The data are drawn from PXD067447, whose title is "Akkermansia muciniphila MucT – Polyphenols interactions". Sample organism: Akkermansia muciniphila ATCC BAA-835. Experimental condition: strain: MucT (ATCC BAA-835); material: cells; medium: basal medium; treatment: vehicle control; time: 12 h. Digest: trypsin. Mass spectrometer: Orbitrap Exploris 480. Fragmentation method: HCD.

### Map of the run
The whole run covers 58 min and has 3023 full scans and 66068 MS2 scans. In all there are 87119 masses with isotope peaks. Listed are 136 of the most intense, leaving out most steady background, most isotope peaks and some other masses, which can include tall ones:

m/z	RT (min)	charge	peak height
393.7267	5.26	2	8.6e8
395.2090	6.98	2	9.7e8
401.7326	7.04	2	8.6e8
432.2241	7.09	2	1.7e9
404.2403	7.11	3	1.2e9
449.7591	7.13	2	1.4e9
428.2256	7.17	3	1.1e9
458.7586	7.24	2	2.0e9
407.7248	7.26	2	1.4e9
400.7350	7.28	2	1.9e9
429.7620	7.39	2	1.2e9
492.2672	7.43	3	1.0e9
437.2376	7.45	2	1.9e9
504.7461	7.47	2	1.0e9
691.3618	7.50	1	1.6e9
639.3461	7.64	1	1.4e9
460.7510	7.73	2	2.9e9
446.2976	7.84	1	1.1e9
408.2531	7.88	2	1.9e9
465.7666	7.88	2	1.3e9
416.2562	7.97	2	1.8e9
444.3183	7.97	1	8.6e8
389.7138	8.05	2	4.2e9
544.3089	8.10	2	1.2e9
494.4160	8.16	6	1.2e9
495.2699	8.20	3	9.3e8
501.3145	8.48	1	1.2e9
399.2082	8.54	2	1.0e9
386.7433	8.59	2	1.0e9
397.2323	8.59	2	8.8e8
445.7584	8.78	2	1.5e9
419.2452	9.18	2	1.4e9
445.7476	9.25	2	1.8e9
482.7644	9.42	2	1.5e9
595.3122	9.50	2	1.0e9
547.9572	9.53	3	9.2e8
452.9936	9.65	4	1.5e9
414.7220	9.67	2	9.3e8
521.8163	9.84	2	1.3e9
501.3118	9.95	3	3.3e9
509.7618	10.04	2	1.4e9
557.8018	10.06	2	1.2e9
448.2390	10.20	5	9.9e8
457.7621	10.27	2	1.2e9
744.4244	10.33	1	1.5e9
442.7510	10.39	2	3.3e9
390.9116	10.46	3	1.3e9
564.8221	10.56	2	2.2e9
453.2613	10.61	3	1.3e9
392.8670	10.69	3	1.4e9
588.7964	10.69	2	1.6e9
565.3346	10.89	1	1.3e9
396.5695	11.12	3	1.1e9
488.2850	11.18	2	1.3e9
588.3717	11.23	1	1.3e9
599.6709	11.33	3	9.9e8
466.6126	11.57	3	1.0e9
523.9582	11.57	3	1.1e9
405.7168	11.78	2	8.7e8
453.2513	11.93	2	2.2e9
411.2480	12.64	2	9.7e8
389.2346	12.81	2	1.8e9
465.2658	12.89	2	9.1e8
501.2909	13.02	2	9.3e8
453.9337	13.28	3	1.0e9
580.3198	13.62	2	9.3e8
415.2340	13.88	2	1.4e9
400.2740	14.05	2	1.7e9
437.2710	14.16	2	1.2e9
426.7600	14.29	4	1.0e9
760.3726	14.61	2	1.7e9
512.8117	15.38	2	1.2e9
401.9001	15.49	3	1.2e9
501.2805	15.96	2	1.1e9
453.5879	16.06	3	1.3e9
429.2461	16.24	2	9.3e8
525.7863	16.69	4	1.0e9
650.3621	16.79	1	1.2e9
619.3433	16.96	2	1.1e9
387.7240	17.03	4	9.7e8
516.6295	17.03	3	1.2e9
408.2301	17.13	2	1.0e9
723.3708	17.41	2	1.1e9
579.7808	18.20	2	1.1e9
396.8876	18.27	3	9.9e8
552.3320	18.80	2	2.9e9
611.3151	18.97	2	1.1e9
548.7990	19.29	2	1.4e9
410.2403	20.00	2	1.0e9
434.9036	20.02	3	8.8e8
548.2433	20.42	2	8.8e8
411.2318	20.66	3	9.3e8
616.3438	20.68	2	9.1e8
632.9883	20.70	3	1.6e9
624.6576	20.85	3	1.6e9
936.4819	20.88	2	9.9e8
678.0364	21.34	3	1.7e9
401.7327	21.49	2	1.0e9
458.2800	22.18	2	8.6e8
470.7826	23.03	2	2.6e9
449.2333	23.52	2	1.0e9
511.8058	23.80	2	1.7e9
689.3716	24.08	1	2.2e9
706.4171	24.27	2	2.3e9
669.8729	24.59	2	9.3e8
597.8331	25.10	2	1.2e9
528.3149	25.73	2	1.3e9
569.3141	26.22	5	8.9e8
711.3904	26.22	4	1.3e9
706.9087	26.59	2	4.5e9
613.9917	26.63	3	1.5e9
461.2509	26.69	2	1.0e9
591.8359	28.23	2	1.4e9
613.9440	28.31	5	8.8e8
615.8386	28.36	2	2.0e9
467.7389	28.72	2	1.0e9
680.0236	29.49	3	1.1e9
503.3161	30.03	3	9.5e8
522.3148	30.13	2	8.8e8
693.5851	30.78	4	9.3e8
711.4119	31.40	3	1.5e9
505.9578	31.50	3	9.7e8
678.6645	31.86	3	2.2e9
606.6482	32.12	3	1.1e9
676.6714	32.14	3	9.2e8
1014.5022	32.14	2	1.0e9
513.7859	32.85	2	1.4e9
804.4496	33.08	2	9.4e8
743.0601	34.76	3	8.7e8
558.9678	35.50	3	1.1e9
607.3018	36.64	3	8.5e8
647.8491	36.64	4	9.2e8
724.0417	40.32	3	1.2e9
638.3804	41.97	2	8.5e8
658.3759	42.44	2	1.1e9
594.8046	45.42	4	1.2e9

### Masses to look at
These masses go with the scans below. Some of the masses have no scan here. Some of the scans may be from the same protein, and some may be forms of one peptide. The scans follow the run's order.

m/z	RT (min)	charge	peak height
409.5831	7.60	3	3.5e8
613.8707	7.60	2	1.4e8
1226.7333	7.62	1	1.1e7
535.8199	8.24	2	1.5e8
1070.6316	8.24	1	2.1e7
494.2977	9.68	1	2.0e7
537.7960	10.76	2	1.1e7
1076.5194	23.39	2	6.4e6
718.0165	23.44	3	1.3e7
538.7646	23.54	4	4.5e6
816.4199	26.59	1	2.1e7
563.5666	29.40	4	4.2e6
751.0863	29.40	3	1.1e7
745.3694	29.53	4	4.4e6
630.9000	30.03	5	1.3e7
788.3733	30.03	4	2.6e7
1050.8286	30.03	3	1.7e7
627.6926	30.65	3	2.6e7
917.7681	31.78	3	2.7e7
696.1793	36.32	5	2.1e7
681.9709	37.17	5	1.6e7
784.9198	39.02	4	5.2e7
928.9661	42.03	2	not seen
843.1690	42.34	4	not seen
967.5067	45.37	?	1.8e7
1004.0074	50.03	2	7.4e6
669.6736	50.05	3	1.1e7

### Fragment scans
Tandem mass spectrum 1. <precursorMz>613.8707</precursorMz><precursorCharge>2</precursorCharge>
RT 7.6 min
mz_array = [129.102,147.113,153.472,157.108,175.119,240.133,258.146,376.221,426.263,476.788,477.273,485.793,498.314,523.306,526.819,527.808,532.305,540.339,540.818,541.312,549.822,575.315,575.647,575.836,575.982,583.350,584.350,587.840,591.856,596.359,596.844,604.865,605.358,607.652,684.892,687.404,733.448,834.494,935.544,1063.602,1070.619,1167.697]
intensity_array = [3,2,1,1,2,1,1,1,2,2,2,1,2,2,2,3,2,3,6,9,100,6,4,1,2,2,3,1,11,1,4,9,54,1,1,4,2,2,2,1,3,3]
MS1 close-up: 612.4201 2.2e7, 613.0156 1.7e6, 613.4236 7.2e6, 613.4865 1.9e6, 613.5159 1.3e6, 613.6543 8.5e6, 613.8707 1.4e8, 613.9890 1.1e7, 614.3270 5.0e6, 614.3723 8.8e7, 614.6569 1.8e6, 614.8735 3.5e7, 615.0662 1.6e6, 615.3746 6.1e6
First choice: RLNRPITTQK
Chance of being right: 0.99
Other candidates: none
Explained peaks: 147.11 is y1, 376.22 is y3, 477.27 is y4, 687.40 is y6, 1070.62 is y9, 540.34 is b4, 426.26 is b7 2+, 476.79 is b8 2+, 540.82 is b9 2+, 129.10 is y1-H2O, 258.15 is y2-NH3, 526.82 is y9-H2O 2+, 523.31 is b4-NH3, 733.45 is b6-NH3, 834.49 is b7-NH3, 935.54 is b8-NH3, 1063.60 is b9-NH3, 532.31 is b9-NH3 2+, 604.87 is precursor-H2O 2+, 605.36 is precursor-NH3 2+

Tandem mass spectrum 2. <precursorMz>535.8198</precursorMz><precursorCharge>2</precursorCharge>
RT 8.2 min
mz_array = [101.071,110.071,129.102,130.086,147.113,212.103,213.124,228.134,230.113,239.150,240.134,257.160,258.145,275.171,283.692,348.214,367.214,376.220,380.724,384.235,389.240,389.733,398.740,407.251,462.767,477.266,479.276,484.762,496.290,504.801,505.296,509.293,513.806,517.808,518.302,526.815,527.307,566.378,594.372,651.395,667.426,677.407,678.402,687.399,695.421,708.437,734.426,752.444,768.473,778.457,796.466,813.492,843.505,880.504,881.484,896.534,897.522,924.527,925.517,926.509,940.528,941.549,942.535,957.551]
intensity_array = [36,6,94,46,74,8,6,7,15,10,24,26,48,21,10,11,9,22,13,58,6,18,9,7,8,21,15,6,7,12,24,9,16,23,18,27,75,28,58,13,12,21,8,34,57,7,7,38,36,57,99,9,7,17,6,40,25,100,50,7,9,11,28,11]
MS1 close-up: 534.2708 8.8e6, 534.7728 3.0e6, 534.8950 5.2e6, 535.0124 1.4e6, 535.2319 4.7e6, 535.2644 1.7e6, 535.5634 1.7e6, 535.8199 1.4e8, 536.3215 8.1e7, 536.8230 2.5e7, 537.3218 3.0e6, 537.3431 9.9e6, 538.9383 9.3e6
Relative to scan 1, this peptide measures about 156.10 Da lighter. The peaks in common include scan 1's y1, y3, y4 and y6. Moved by the same mass, divided by the ion's charge: that scan's b4 to 384.24 (b3 here), b7 2+ to 348.21 (b6 2+ here), b8 2+ to 398.74 (b7 2+ here), b9 2+ to 462.77 (b8 2+ here).
First choice: LNRPITTQK
Chance of being right: 0.99
Other candidates: none
Explained peaks: 147.11 is y1, 275.17 is y2, 376.22 is y3, 477.27 is y4, 687.40 is y6, 843.51 is y7, 957.55 is y8, 479.28 is y8 2+, 228.13 is b2, 384.24 is b3, 594.37 is b5, 695.42 is b6, 348.21 is b6 2+, 796.47 is b7, 398.74 is b7 2+, 924.53 is b8, 462.77 is b8 2+, 129.10 is y1-H2O, 130.09 is y1-NH3, 257.16 is y2-H2O, 258.15 is y2-NH3, 940.53 is y8-NH3, 677.41 is b6-H2O, 778.46 is b7-H2O, 389.73 is b7-H2O 2+, 566.38 is a5, 667.43 is a6, 768.47 is a7, 896.53 is a8, 526.82 is precursor-H2O 2+, 527.31 is precursor-NH3 2+, 212.10 is TQ-H2O internal, 230.11 is TQ internal, 101.07 is immonium Q

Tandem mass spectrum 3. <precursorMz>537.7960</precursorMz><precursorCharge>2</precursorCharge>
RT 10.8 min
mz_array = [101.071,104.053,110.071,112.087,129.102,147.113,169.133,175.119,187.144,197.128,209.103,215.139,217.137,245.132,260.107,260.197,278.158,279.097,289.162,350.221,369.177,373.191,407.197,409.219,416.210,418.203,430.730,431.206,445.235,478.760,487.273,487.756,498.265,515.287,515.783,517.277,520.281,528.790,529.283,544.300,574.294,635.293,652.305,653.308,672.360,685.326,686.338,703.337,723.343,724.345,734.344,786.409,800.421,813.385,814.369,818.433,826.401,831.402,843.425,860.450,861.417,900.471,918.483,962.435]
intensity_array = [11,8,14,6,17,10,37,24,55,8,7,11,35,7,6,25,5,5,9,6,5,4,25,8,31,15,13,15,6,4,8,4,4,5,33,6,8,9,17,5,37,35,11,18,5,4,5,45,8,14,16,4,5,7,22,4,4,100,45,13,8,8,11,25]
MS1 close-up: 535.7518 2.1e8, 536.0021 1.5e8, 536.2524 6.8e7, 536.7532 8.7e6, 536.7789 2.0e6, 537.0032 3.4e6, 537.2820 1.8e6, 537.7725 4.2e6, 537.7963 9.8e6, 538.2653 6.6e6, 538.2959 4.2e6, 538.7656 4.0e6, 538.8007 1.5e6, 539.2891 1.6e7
First choice: TIGNQVMRR
Chance of being right: 0.90
Other candidates: none
Explained peaks: 175.12 is y1, 860.45 is y7, 430.73 is y7 2+, 487.27 is y8 2+, 215.14 is b2, 900.47 is b8, 445.24 is y3-NH3, 544.30 is y4-NH3, 672.36 is y5-NH3, 786.41 is y6-NH3, 843.43 is y7-NH3, 478.76 is y8-NH3 2+, 197.13 is b2-H2O, 369.18 is b4-NH3, 187.14 is a2, 528.79 is precursor-H2O 2+, 529.28 is precursor-NH3 2+, 101.07 is immonium Q, 104.05 is immonium M, 112.09 is immonium R-NH3
Apparently also in the isolation window: IMQEGVENR, charge 2, m/z 538.27; its peaks: 245.13 is b2, 289.16 is y2, 373.19 is b3, 418.20 is y3, 517.28 is y4, 574.29 is y5, 703.34 is y6, 962.44 is y8

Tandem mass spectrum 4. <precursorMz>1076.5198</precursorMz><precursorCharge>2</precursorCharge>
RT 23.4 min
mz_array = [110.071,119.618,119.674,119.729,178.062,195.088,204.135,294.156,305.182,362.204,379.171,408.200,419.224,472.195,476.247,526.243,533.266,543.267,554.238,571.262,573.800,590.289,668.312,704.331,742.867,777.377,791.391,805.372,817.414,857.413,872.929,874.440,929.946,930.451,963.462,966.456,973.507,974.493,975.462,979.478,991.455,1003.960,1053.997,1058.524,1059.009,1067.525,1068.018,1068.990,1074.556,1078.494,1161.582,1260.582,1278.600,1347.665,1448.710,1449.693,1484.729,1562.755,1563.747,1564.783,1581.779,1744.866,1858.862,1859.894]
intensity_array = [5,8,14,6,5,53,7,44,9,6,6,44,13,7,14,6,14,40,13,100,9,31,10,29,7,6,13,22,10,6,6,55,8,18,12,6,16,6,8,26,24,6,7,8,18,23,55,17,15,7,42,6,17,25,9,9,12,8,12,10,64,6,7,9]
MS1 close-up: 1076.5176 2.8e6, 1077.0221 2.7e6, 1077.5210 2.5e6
First choice: GHVNYPHWSTVGLNGGGGGTGK
Chance of being right: 0.99
Other candidates: none
Explained peaks: 204.14 is y2, 305.18 is y3, 362.20 is y4, 419.22 is y5, 476.25 is y6, 533.27 is y7, 590.29 is y8, 704.33 is y9, 817.41 is y10, 874.44 is y11, 973.51 is y12, 1074.56 is y13, 1161.58 is y14, 1347.67 is y15, 1484.73 is y16, 742.87 is y16 2+, 1581.78 is y17, 791.39 is y17 2+, 872.93 is y18 2+, 929.95 is y19 2+, 979.48 is y20 2+, 195.09 is b2, 294.16 is b3, 408.20 is b4, 571.26 is b5, 668.31 is b6, 805.37 is b7, 991.46 is b8, 1078.49 is b9, 1278.60 is b11, 1448.71 is b13, 1562.76 is b14, 857.41 is y11-NH3, 554.24 is b5-NH3, 1260.58 is b11-H2O, 543.27 is a5, 777.38 is a7, 963.46 is a8, 1067.53 is precursor-H2O 2+, 1068.02 is precursor-NH3 2+, 110.07 is immonium H, 930.45 is y19 2+ M+1, 1563.75 is b14 M+1

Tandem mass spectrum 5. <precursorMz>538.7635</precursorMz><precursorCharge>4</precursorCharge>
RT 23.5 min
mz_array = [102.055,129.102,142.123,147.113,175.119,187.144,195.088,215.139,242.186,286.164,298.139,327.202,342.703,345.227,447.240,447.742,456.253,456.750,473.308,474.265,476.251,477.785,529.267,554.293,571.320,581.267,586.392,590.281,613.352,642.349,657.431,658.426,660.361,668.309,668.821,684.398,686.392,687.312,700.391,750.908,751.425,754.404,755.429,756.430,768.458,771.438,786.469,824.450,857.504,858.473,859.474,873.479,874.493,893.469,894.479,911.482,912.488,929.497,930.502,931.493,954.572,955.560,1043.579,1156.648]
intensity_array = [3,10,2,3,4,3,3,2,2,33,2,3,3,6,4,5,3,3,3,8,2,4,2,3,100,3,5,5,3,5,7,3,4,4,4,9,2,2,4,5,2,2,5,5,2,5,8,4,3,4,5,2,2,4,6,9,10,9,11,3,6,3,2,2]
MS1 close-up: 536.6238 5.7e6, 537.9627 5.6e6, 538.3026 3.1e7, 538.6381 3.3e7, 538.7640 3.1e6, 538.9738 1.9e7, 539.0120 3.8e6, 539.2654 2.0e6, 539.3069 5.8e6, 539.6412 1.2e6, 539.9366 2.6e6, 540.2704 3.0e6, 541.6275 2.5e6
The same neutral mass as scan 4, in a different charge state and at about the same time. Shared peaks include that scan's b2, b6, y6 and y8.
First choice: GHVNYPHWSTVGLNGGGGGTGK
Chance of being right: 0.60
Other candidates: none
Explained peaks: 147.11 is y1, 476.25 is y6, 590.28 is y8, 195.09 is b2, 668.31 is b6, 129.10 is y1-H2O, 687.31 is y9-NH3, 529.27 is y13-NH3 2+, 581.27 is b10-H2O 2+
Apparently also in the isolation window: IKEEIAASSLPEAVR, charge 3, m/z 538.30; its peaks: 175.12 is y1, 242.19 is b2, 345.23 is y3, 474.27 is y4, 571.32 is y5, 684.40 is b6, 755.43 is b7, 771.44 is y7, 858.47 is y8, 929.50 is b9

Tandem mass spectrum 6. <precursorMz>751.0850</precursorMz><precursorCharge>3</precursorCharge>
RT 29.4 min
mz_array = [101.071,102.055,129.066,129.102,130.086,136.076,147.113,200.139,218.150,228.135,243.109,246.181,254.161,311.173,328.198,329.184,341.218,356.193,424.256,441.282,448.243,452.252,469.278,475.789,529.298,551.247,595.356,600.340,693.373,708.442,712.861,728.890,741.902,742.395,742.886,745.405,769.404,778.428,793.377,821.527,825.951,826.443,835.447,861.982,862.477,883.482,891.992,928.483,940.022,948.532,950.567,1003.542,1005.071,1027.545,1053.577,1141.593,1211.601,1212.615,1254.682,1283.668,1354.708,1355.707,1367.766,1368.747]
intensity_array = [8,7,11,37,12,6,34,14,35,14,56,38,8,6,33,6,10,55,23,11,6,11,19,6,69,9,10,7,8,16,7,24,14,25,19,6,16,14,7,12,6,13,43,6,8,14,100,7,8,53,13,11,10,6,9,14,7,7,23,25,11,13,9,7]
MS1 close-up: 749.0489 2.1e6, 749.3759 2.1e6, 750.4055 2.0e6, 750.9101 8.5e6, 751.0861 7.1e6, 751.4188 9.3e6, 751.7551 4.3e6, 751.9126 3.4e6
First choice: GANLILNVAADKTGRLDPADVK
Chance of being right: 0.99
Other candidates: none
Explained peaks: 147.11 is y1, 246.18 is y2, 529.30 is y5, 600.34 is y11 2+, 693.37 is y13 2+, 728.89 is y14 2+, 778.43 is y15 2+, 835.45 is y16 2+, 891.99 is y17 2+, 948.53 is y18 2+, 1005.07 is y19 2+, 129.07 is b2, 243.11 is b3, 356.19 is b4, 469.28 is b5, 861.98 is b17 2+, 1003.54 is b20 2+, 129.10 is y1-H2O, 130.09 is y1-NH3, 1053.58 is y10-H2O, 826.44 is y16-H2O 2+, 883.48 is y17-NH3 2+, 940.02 is y18-NH3 2+, 452.25 is b5-NH3, 101.07 is a2, 328.20 is a4, 441.28 is a5, 745.41 is precursor-NH3 3+, 200.14 is NL-CO internal, 228.14 is NL internal, 341.22 is NLI internal, 862.48 is b17 2+ M+1
Apparently also in the isolation window: PRDIIILECTEAK, charge 2, m/z 750.91; its peaks: 218.15 is y2, 254.16 is b2, 448.24 is y4, 551.25 is y5, 595.36 is b5, 708.44 is b6, 793.38 is y7, 821.53 is b7, 950.57 is b8, 1283.67 is b11, 1354.71 is b12

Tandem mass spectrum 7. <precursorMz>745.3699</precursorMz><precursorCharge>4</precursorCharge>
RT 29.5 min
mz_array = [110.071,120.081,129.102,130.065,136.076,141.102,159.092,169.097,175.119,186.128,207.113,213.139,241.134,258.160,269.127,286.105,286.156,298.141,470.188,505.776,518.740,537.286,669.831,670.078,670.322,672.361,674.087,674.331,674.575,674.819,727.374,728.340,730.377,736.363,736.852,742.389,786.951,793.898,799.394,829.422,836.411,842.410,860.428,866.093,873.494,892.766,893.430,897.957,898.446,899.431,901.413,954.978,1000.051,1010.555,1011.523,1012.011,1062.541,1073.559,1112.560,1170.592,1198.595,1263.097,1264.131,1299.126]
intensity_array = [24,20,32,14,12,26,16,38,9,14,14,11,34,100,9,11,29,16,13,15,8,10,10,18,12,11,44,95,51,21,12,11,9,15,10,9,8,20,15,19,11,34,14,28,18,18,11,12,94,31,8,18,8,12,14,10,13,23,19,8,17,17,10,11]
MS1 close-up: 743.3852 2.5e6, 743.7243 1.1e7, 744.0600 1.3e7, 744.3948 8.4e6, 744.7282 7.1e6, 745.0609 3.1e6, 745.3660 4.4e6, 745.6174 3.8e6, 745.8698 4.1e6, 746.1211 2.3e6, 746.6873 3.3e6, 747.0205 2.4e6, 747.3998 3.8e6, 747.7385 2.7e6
First choice: WVPAEGDTTINHAGWFWHQGQASRVK
Chance of being right: 0.99
Other candidates: none
Explained peaks: 873.49 is y8, 1010.56 is y9, 505.78 is y9 2+, 672.36 is y11 2+, 793.90 is y13 2+, 829.42 is y14 2+, 897.96 is y15 2+, 954.98 is y16 2+, 1011.52 is y17 2+, 1112.56 is y19 2+, 1198.60 is y21 2+, 799.39 is y21 3+, 1263.10 is y22 2+, 842.41 is y22 3+, 866.09 is y23 3+, 898.45 is y24 3+, 674.09 is y24 4+, 286.16 is b2, 129.10 is y1-H2O, 258.16 is a2, 141.10 is PA-CO internal, 169.10 is PA internal, 298.14 is PAE internal, 470.19 is PAEGD internal, 110.07 is immonium H, 120.08 is immonium F, 159.09 is immonium W

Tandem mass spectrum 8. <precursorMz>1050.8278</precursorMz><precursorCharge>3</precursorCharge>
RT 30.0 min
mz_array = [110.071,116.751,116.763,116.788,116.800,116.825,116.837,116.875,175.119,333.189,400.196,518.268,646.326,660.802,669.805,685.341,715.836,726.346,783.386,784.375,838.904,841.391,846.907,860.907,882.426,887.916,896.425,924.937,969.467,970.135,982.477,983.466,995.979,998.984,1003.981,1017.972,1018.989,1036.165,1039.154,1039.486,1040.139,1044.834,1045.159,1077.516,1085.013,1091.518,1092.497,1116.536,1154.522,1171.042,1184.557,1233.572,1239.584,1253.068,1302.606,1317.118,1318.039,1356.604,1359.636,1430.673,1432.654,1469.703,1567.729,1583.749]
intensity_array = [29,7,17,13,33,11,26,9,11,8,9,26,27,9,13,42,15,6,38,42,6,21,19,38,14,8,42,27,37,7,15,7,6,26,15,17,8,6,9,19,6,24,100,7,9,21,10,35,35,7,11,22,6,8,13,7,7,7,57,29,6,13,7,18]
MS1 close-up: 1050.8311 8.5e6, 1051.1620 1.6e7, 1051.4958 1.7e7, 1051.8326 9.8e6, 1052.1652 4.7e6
First choice: GGERWVPAEGDTTINHAGWFWHQGQASR
Chance of being right: 0.99
Other candidates: none
Explained peaks: 175.12 is y1, 333.19 is y3, 518.27 is y5, 646.33 is y6, 783.39 is y7, 969.47 is y8, 1116.54 is y9, 1302.61 is y10, 1359.64 is y11, 1430.67 is y12, 715.84 is y12 2+, 1567.73 is y13, 784.38 is y13 2+, 841.39 is y14 2+, 998.98 is y17 2+, 1085.01 is y19 2+, 1233.57 is y22 2+, 400.20 is b4, 685.34 is b6, 982.48 is b9, 1039.49 is b10, 1154.52 is b11, 1356.60 is b13, 1469.70 is b14, 1583.75 is b15, 860.91 is b16 2+, 896.43 is b17 2+, 924.94 is b18 2+, 1017.97 is b19 2+, 1091.52 is b20 2+, 1184.56 is b21 2+, 1253.07 is b22 2+, 1317.12 is b23 2+, 669.81 is b13-H2O 2+, 726.35 is b14-H2O 2+, 887.92 is b17-NH3 2+, 1044.83 is precursor-H2O 3+, 1045.16 is precursor-NH3 3+, 110.07 is immonium H

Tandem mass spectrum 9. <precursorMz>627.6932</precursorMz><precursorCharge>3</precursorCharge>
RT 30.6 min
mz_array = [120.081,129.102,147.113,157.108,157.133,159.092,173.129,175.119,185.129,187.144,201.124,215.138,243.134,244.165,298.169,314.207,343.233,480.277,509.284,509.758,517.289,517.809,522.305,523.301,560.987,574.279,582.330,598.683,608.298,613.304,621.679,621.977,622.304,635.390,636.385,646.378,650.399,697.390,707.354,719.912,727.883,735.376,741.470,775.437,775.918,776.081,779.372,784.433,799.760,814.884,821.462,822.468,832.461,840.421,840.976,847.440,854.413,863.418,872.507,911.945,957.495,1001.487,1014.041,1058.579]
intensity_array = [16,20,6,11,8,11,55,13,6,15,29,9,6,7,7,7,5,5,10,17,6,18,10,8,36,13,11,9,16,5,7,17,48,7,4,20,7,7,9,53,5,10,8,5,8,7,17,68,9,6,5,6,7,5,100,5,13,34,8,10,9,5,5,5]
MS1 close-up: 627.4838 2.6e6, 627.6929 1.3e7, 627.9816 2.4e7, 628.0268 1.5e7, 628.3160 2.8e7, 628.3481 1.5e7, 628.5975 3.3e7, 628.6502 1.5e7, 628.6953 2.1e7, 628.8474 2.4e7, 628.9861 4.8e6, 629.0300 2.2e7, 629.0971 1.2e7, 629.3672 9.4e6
First choice: SLLEFKELRDKLYAR
Chance of being right: 0.99
Other candidates: none
Explained peaks: 175.12 is y1, 522.31 is y4, 650.40 is y5, 517.81 is y8 2+, 582.33 is y9 2+, 646.38 is y10 2+, 719.91 is y11 2+, 784.43 is y12 2+, 840.98 is y13 2+, 560.99 is y13 3+, 598.68 is y14 3+, 201.12 is b2, 314.21 is b3, 157.11 is y1-H2O, 775.92 is y12-NH3 2+, 832.46 is y13-NH3 2+, 173.13 is a2, 215.14 is LE-CO internal, 243.13 is LE internal, 120.08 is immonium F

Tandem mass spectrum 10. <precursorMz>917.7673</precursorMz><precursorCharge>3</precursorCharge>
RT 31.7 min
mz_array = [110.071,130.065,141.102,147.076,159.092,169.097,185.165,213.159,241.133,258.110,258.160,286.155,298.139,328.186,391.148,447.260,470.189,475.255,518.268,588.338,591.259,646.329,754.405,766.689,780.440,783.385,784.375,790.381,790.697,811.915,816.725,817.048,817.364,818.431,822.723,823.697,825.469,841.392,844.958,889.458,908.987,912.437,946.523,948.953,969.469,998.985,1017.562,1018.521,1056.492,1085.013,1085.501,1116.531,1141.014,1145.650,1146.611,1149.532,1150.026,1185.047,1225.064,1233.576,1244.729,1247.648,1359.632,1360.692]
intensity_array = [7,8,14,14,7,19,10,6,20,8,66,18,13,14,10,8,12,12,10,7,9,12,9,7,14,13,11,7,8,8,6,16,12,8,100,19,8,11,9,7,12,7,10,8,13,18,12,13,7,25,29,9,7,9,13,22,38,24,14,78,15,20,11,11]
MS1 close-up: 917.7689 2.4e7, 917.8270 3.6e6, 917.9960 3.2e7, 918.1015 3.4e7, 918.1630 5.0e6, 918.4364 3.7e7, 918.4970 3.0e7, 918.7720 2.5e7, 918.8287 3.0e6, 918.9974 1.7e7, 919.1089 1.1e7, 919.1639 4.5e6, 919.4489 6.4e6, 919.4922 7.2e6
Relative to scan 7, this peptide measures about 227.17 Da lighter. The peaks in common include scan 7's b2. Moved by the same mass, divided by the ion's charge: that scan's y8 to 646.33 (y6 here), y9 to 783.39 (y7 here), y15 2+ to 784.38 (y13 2+ here), y16 2+ to 841.39 (y14 2+ here), y19 2+ to 998.99 (y17 2+ here).
First choice: WVPAEGDTTINHAGWFWHQGQASR
Chance of being right: 0.99
Other candidates: none
Explained peaks: 518.27 is y5, 646.33 is y6, 783.39 is y7, 969.47 is y8, 1116.53 is y9, 1359.63 is y11, 784.38 is y13 2+, 841.39 is y14 2+, 998.99 is y17 2+, 1056.49 is y18 2+, 1085.01 is y19 2+, 1149.53 is y20 2+, 1185.05 is y21 2+, 1233.58 is y22 2+, 822.72 is y22 3+, 286.16 is b2, 1141.01 is y20-NH3 2+, 1225.06 is y22-NH3 2+, 258.16 is a2, 258.11 is AEG internal, 298.14 is PAE internal, 470.19 is PAEGD internal, 110.07 is immonium H, 159.09 is immonium W, 1150.03 is y20 2+ M+1
Apparently also in the isolation window: VLDFLTKEAKVTVDEQ, charge 2, m/z 918.00; its peaks: 147.08 is y1, 213.16 is b2, 328.19 is b3, 391.15 is y3, 475.26 is b4, 588.34 is b5, 591.26 is y5, 818.43 is y7, 946.52 is b8, 1017.56 is b9, 1146.61 is y10, 1244.73 is b11, 1247.65 is y11

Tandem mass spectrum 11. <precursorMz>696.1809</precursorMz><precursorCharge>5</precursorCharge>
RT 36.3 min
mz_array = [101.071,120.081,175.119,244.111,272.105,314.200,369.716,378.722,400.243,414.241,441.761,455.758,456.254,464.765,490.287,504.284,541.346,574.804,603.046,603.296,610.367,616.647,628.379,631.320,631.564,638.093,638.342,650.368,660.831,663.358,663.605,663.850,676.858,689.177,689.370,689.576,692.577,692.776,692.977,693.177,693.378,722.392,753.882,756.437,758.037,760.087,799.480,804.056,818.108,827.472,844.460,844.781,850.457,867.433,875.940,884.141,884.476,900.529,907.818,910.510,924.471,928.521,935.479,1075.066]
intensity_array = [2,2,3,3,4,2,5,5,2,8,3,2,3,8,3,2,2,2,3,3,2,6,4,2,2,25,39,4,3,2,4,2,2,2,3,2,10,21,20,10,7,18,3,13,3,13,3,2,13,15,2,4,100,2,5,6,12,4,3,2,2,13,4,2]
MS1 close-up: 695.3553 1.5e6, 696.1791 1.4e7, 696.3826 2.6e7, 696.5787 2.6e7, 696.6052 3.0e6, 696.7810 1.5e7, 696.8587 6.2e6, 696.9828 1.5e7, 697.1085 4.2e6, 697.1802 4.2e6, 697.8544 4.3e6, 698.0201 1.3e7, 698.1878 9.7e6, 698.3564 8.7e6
First choice: LRITGSQATPC(+71.04)ISEFSLFRQPAGAVRPSIFR
Chance of being right: 0.25
Other candidates: none
Explained peaks: 175.12 is y1, 650.37 is y17 3+, 693.38 is y18 3+, 722.39 is y19 3+, 760.09 is y20 3+, 818.11 is y21 3+, 850.46 is y22 3+, 884.14 is y23 3+, 907.82 is y24 3+, 541.35 is b5, 628.38 is b6, 756.44 is b7, 378.72 is b7 2+, 827.47 is b8, 414.24 is b8 2+, 928.52 is b9, 464.77 is b9 2+, 844.78 is b23 3+, 610.37 is b6-H2O, 369.72 is b7-H2O 2+, 910.51 is b9-H2O, 455.76 is b9-H2O 2+, 456.25 is b9-NH3 2+, 799.48 is a8, 900.53 is a9, 692.58 is precursor-H2O 5+, 692.78 is precursor-NH3 5+, 244.11 is PC(+71.04)-CO internal, 272.11 is PC(+71.04) internal, 101.07 is immonium Q, 120.08 is immonium F, 692.98 is precursor-NH3 5+ M+1, 693.18 is precursor-NH3 5+ M+2, 884.48 is y23 3+ M+1

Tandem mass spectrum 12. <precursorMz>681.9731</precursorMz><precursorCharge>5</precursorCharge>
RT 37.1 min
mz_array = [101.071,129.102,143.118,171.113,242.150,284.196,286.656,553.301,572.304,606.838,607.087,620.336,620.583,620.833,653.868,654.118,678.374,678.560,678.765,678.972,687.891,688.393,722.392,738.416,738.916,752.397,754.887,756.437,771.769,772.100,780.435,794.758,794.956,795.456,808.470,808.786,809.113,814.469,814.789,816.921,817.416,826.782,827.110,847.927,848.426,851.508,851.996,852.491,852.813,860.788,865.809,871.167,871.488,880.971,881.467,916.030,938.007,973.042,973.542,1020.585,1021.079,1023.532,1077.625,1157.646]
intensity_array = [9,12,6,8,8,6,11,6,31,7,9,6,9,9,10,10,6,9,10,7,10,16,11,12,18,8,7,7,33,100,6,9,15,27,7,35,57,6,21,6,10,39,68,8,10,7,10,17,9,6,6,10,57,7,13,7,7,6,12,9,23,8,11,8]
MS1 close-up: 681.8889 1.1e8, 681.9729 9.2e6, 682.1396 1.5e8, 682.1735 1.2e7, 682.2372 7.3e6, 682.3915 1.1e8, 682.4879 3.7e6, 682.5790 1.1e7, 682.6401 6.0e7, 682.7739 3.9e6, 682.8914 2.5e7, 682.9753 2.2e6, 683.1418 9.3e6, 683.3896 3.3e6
First choice: LRITGSQATPCISEFSLFRQPAGAVRPSIFR
Chance of being right: 0.60
Other candidates: none
Explained peaks: 722.39 is y19 3+, 826.78 is y22 3+, 756.44 is b7, 738.42 is b7-H2O, 678.37 is precursor-H2O 5+, 678.56 is precursor-NH3 5+, 101.07 is immonium Q, 678.77 is precursor-NH3 5+ M+1, 678.97 is precursor-NH3 5+ M+2, 827.11 is y22 3+ M+1

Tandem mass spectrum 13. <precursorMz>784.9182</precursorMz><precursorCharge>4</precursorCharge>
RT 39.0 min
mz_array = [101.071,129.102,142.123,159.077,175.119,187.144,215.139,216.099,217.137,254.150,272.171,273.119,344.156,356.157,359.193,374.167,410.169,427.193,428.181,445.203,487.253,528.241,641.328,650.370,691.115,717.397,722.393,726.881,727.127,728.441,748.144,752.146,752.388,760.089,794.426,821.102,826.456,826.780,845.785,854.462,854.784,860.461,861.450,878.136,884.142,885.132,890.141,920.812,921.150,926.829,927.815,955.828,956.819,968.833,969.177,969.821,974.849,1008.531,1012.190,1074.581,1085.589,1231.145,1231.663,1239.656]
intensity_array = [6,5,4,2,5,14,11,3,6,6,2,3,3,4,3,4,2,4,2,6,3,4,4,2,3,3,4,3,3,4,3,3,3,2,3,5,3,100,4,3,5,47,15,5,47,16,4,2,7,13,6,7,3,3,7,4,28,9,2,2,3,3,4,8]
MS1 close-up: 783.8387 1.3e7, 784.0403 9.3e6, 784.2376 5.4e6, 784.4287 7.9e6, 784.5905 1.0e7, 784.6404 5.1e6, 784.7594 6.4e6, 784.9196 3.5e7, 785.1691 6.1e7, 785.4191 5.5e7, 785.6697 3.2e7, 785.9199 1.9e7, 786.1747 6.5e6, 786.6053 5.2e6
First choice: ITGSQATPCISEFSLFRQPAGAVRPSIFR
Chance of being right: 0.90
Other candidates: none
Explained peaks: 175.12 is y1, 650.37 is y17 3+, 722.39 is y19 3+, 760.09 is y20 3+, 794.43 is y21 3+, 1239.66 is y22 2+, 826.78 is y22 3+, 860.46 is y23 3+, 884.14 is y24 3+, 926.83 is y25 3+, 955.83 is y26 3+, 974.85 is y27 3+, 1008.53 is y28 3+, 215.14 is b2, 359.19 is b4, 487.25 is b5, 1074.58 is y19-NH3 2+, 1231.15 is y22-NH3 2+, 254.15 is b3-H2O, 641.33 is b7-H2O, 187.14 is a2, 159.08 is TG internal, 216.10 is SQ internal, 273.12 is GSQ internal, 344.16 is GSQA internal, 374.17 is TGSQ internal, 101.07 is immonium Q

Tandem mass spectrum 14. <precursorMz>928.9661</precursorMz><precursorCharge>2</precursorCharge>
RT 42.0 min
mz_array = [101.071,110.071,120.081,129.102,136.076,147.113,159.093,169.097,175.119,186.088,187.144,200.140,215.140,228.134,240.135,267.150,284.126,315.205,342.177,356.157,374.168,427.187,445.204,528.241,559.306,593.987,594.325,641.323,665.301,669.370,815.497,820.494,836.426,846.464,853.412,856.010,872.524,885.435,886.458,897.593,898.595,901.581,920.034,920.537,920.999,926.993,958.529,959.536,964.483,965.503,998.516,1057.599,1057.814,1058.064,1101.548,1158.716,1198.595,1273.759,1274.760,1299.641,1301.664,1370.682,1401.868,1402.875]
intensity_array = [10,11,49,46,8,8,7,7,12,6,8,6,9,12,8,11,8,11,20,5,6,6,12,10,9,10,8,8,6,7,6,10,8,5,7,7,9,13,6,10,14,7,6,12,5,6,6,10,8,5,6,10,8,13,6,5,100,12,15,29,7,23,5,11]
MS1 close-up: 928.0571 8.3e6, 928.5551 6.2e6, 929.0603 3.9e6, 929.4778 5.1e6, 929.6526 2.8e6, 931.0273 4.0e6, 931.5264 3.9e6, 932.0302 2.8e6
First choice: ITGSQATPCISEFSLFR
Chance of being right: 0.99
Other candidates: none
Explained peaks: 175.12 is y1, 669.37 is y5, 1101.55 is y9, 1198.60 is y10, 1299.64 is y11, 1370.68 is y12, 215.14 is b2, 641.32 is b7-H2O, 187.14 is a2, 374.17 is TGSQ internal, 101.07 is immonium Q, 120.08 is immonium F

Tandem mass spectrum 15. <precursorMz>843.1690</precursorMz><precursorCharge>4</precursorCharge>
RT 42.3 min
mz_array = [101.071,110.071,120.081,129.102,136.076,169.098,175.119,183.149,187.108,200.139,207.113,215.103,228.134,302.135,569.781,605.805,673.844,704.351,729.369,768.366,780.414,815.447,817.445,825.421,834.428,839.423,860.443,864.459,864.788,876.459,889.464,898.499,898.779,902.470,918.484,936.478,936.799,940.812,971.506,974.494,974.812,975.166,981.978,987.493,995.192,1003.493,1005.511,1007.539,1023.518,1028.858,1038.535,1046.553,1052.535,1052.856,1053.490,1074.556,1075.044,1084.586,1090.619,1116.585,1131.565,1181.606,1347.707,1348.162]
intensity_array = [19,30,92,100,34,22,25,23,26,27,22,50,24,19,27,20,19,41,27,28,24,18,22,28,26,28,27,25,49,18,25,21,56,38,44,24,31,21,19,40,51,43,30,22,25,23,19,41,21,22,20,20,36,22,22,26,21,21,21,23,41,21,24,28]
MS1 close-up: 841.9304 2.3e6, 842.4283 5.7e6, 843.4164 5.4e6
First choice: VDSFNIDAFVNGKWVCIDNEGKTIGNQVMR
Chance of being right: 0.90
Other candidates: none
Explained peaks: 175.12 is y1, 704.35 is y6, 817.45 is y7, 918.48 is y8, 673.84 is y12 2+, 981.98 is y17 2+, 1074.56 is y19 2+, 1131.57 is y20 2+, 860.44 is y23 3+, 898.78 is y24 3+, 936.48 is y25 3+, 974.49 is y26 3+, 1023.52 is y27 3+, 1052.54 is y28 3+, 215.10 is b2, 302.14 is b3, 1003.49 is b18-H2O 2+, 187.11 is a2, 101.07 is immonium Q, 120.08 is immonium F

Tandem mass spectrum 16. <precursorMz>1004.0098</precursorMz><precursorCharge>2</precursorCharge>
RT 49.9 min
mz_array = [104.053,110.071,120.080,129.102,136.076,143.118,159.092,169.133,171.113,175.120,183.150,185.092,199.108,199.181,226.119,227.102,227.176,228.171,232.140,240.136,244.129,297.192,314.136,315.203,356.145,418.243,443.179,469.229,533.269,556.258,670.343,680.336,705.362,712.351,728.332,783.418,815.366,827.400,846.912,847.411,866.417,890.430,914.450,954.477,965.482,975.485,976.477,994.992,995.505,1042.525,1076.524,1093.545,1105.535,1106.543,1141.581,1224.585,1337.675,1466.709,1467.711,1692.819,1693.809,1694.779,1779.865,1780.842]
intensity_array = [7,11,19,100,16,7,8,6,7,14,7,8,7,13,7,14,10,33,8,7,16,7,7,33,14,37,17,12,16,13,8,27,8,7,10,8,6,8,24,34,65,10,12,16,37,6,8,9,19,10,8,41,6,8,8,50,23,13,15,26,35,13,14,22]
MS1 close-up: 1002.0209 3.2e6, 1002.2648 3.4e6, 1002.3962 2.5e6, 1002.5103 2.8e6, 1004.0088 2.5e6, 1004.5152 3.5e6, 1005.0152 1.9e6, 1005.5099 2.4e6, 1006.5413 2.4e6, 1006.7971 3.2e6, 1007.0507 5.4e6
First choice: VKSPEELMQVWFDSVGR
Chance of being right: 0.99
Other candidates: none
Explained peaks: 175.12 is y1, 232.14 is y2, 418.24 is y4, 533.27 is y5, 680.34 is y6, 866.42 is y7, 965.48 is y8, 1093.55 is y9, 1224.59 is y10, 1337.68 is y11, 1466.71 is y12, 1692.82 is y14, 846.91 is y14 2+, 1779.87 is y15, 890.43 is y15 2+, 954.48 is y16 2+, 228.17 is b2, 315.20 is b3, 670.34 is b6, 783.42 is b7, 914.45 is b8, 1042.53 is b9, 1141.58 is b10, 1076.52 is y9-NH3, 297.19 is b3-H2O, 994.99 is precursor-H2O 2+, 995.51 is precursor-NH3 2+, 185.09 is SP internal, 199.11 is PE-CO internal, 226.12 is SVG-H2O internal, 227.10 is PE internal, 244.13 is SVG internal, 314.14 is SPE internal, 356.15 is PEE internal, 443.18 is SPEE internal, 469.23 is PEEL internal, 728.33 is PEELMQ internal, 104.05 is immonium M, 120.08 is immonium F, 159.09 is immonium W, 847.41 is y14 2+ M+1, 1467.71 is y12 M+1, 1693.81 is y14 M+1

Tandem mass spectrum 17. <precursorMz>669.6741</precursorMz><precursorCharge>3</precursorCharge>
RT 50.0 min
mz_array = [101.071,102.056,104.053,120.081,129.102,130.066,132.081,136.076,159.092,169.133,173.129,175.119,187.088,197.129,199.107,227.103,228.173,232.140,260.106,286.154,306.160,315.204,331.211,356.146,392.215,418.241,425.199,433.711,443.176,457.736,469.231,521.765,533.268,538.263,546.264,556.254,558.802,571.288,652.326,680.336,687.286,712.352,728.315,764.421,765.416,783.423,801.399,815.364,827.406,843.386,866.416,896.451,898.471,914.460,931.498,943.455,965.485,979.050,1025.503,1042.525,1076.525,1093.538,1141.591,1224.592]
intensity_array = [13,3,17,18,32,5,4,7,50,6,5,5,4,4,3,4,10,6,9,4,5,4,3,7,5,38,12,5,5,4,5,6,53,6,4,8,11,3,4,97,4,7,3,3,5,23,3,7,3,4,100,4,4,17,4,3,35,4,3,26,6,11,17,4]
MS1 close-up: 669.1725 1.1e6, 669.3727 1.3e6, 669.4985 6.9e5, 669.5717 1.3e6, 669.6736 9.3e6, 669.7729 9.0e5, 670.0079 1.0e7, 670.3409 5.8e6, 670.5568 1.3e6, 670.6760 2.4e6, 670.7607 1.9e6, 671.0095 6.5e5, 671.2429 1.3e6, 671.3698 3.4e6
The same neutral mass as scan 16, in a different charge state and at about the same time. The peaks in common include scan 16's y2, y4, y5, y6, y7, y8, y9 and y10.
First choice: VKSPEELMQVWFDSVGR
Chance of being right: 0.99
Other candidates: none
Explained peaks: 175.12 is y1, 232.14 is y2, 331.21 is y3, 418.24 is y4, 533.27 is y5, 680.34 is y6, 866.42 is y7, 433.71 is y7 2+, 965.49 is y8, 1093.54 is y9, 1224.59 is y10, 228.17 is b2, 315.20 is b3, 783.42 is b7, 392.22 is b7 2+, 914.46 is b8, 457.74 is b8 2+, 1042.53 is b9, 521.77 is b9 2+, 1141.59 is b10, 425.20 is y7-NH3 2+, 1076.53 is y9-NH3, 652.33 is b6-H2O, 765.42 is b7-H2O, 896.45 is b8-H2O, 1025.50 is b9-NH3, 199.11 is PE-CO internal, 227.10 is PE internal, 260.11 is MQ internal, 286.15 is VW internal, 356.15 is PEE internal, 443.18 is SPEE internal, 469.23 is PEEL internal, 101.07 is immonium Q, 102.06 is immonium E, 104.05 is immonium M, 120.08 is immonium F, 159.09 is immonium W

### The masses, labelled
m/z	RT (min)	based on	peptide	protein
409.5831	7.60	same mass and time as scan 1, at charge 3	RLNRPITTQK	alpha-L-fucosidase (B2UNB9)
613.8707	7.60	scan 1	RLNRPITTQK	alpha-L-fucosidase (B2UNB9)
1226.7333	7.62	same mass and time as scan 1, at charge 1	RLNRPITTQK	alpha-L-fucosidase (B2UNB9)
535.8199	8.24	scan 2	LNRPITTQK	alpha-L-fucosidase (B2UNB9)
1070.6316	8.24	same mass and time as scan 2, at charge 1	LNRPITTQK	alpha-L-fucosidase (B2UNB9)
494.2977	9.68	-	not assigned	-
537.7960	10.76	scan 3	TIGNQVMRR	alpha-L-fucosidase (B2UNB9)
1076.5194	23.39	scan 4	GHVNYPHWSTVGLNGGGGGTGK	alpha-L-fucosidase (B2UNB9)
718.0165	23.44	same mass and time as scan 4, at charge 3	GHVNYPHWSTVGLNGGGGGTGK	alpha-L-fucosidase (B2UNB9)
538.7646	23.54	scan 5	GHVNYPHWSTVGLNGGGGGTGK (uncertain)	alpha-L-fucosidase (B2UNB9), if the peptide is right
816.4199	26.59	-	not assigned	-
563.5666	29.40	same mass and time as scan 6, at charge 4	GANLILNVAADKTGRLDPADVK	alpha-L-fucosidase (B2UNB9)
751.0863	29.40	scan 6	GANLILNVAADKTGRLDPADVK	alpha-L-fucosidase (B2UNB9)
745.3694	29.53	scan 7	WVPAEGDTTINHAGWFWHQGQASRVK	alpha-L-fucosidase (B2UNB9)
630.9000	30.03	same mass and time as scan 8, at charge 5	GGERWVPAEGDTTINHAGWFWHQGQASR	alpha-L-fucosidase (B2UNB9)
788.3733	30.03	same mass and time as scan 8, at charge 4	GGERWVPAEGDTTINHAGWFWHQGQASR	alpha-L-fucosidase (B2UNB9)
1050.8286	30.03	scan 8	GGERWVPAEGDTTINHAGWFWHQGQASR	alpha-L-fucosidase (B2UNB9)
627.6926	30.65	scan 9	SLLEFKELRDKLYAR	alpha-L-fucosidase (B2UNB9)
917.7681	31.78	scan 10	WVPAEGDTTINHAGWFWHQGQASR	alpha-L-fucosidase (B2UNB9)
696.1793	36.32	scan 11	LRITGSQATPC(+71.04)ISEFSLFRQPAGAVRPSIFR (only a guess)	alpha-L-fucosidase (B2UNB9), if the peptide is right
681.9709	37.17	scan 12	LRITGSQATPCISEFSLFRQPAGAVRPSIFR (uncertain)	alpha-L-fucosidase (B2UNB9), if the peptide is right
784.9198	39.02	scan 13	ITGSQATPCISEFSLFRQPAGAVRPSIFR	alpha-L-fucosidase (B2UNB9)
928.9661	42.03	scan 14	ITGSQATPCISEFSLFR	alpha-L-fucosidase (B2UNB9)
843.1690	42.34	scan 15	VDSFNIDAFVNGKWVCIDNEGKTIGNQVMR	alpha-L-fucosidase (B2UNB9)
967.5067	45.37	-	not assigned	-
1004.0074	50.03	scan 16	VKSPEELMQVWFDSVGR	alpha-L-fucosidase (B2UNB9)
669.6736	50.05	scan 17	VKSPEELMQVWFDSVGR	alpha-L-fucosidase (B2UNB9)

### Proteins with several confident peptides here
- Scans 1, 2, 3, 4, 6, 7, 8, 9, 10, 13, 14, 15, 16 and 17: 13 peptides of alpha-L-fucosidase (Amuc_0392, B2UNB9). These scans cover residues 262-283, 285-366, 436-475 and 480-508 of its 709 residues. Scans 5, 11 and 12 may belong here too.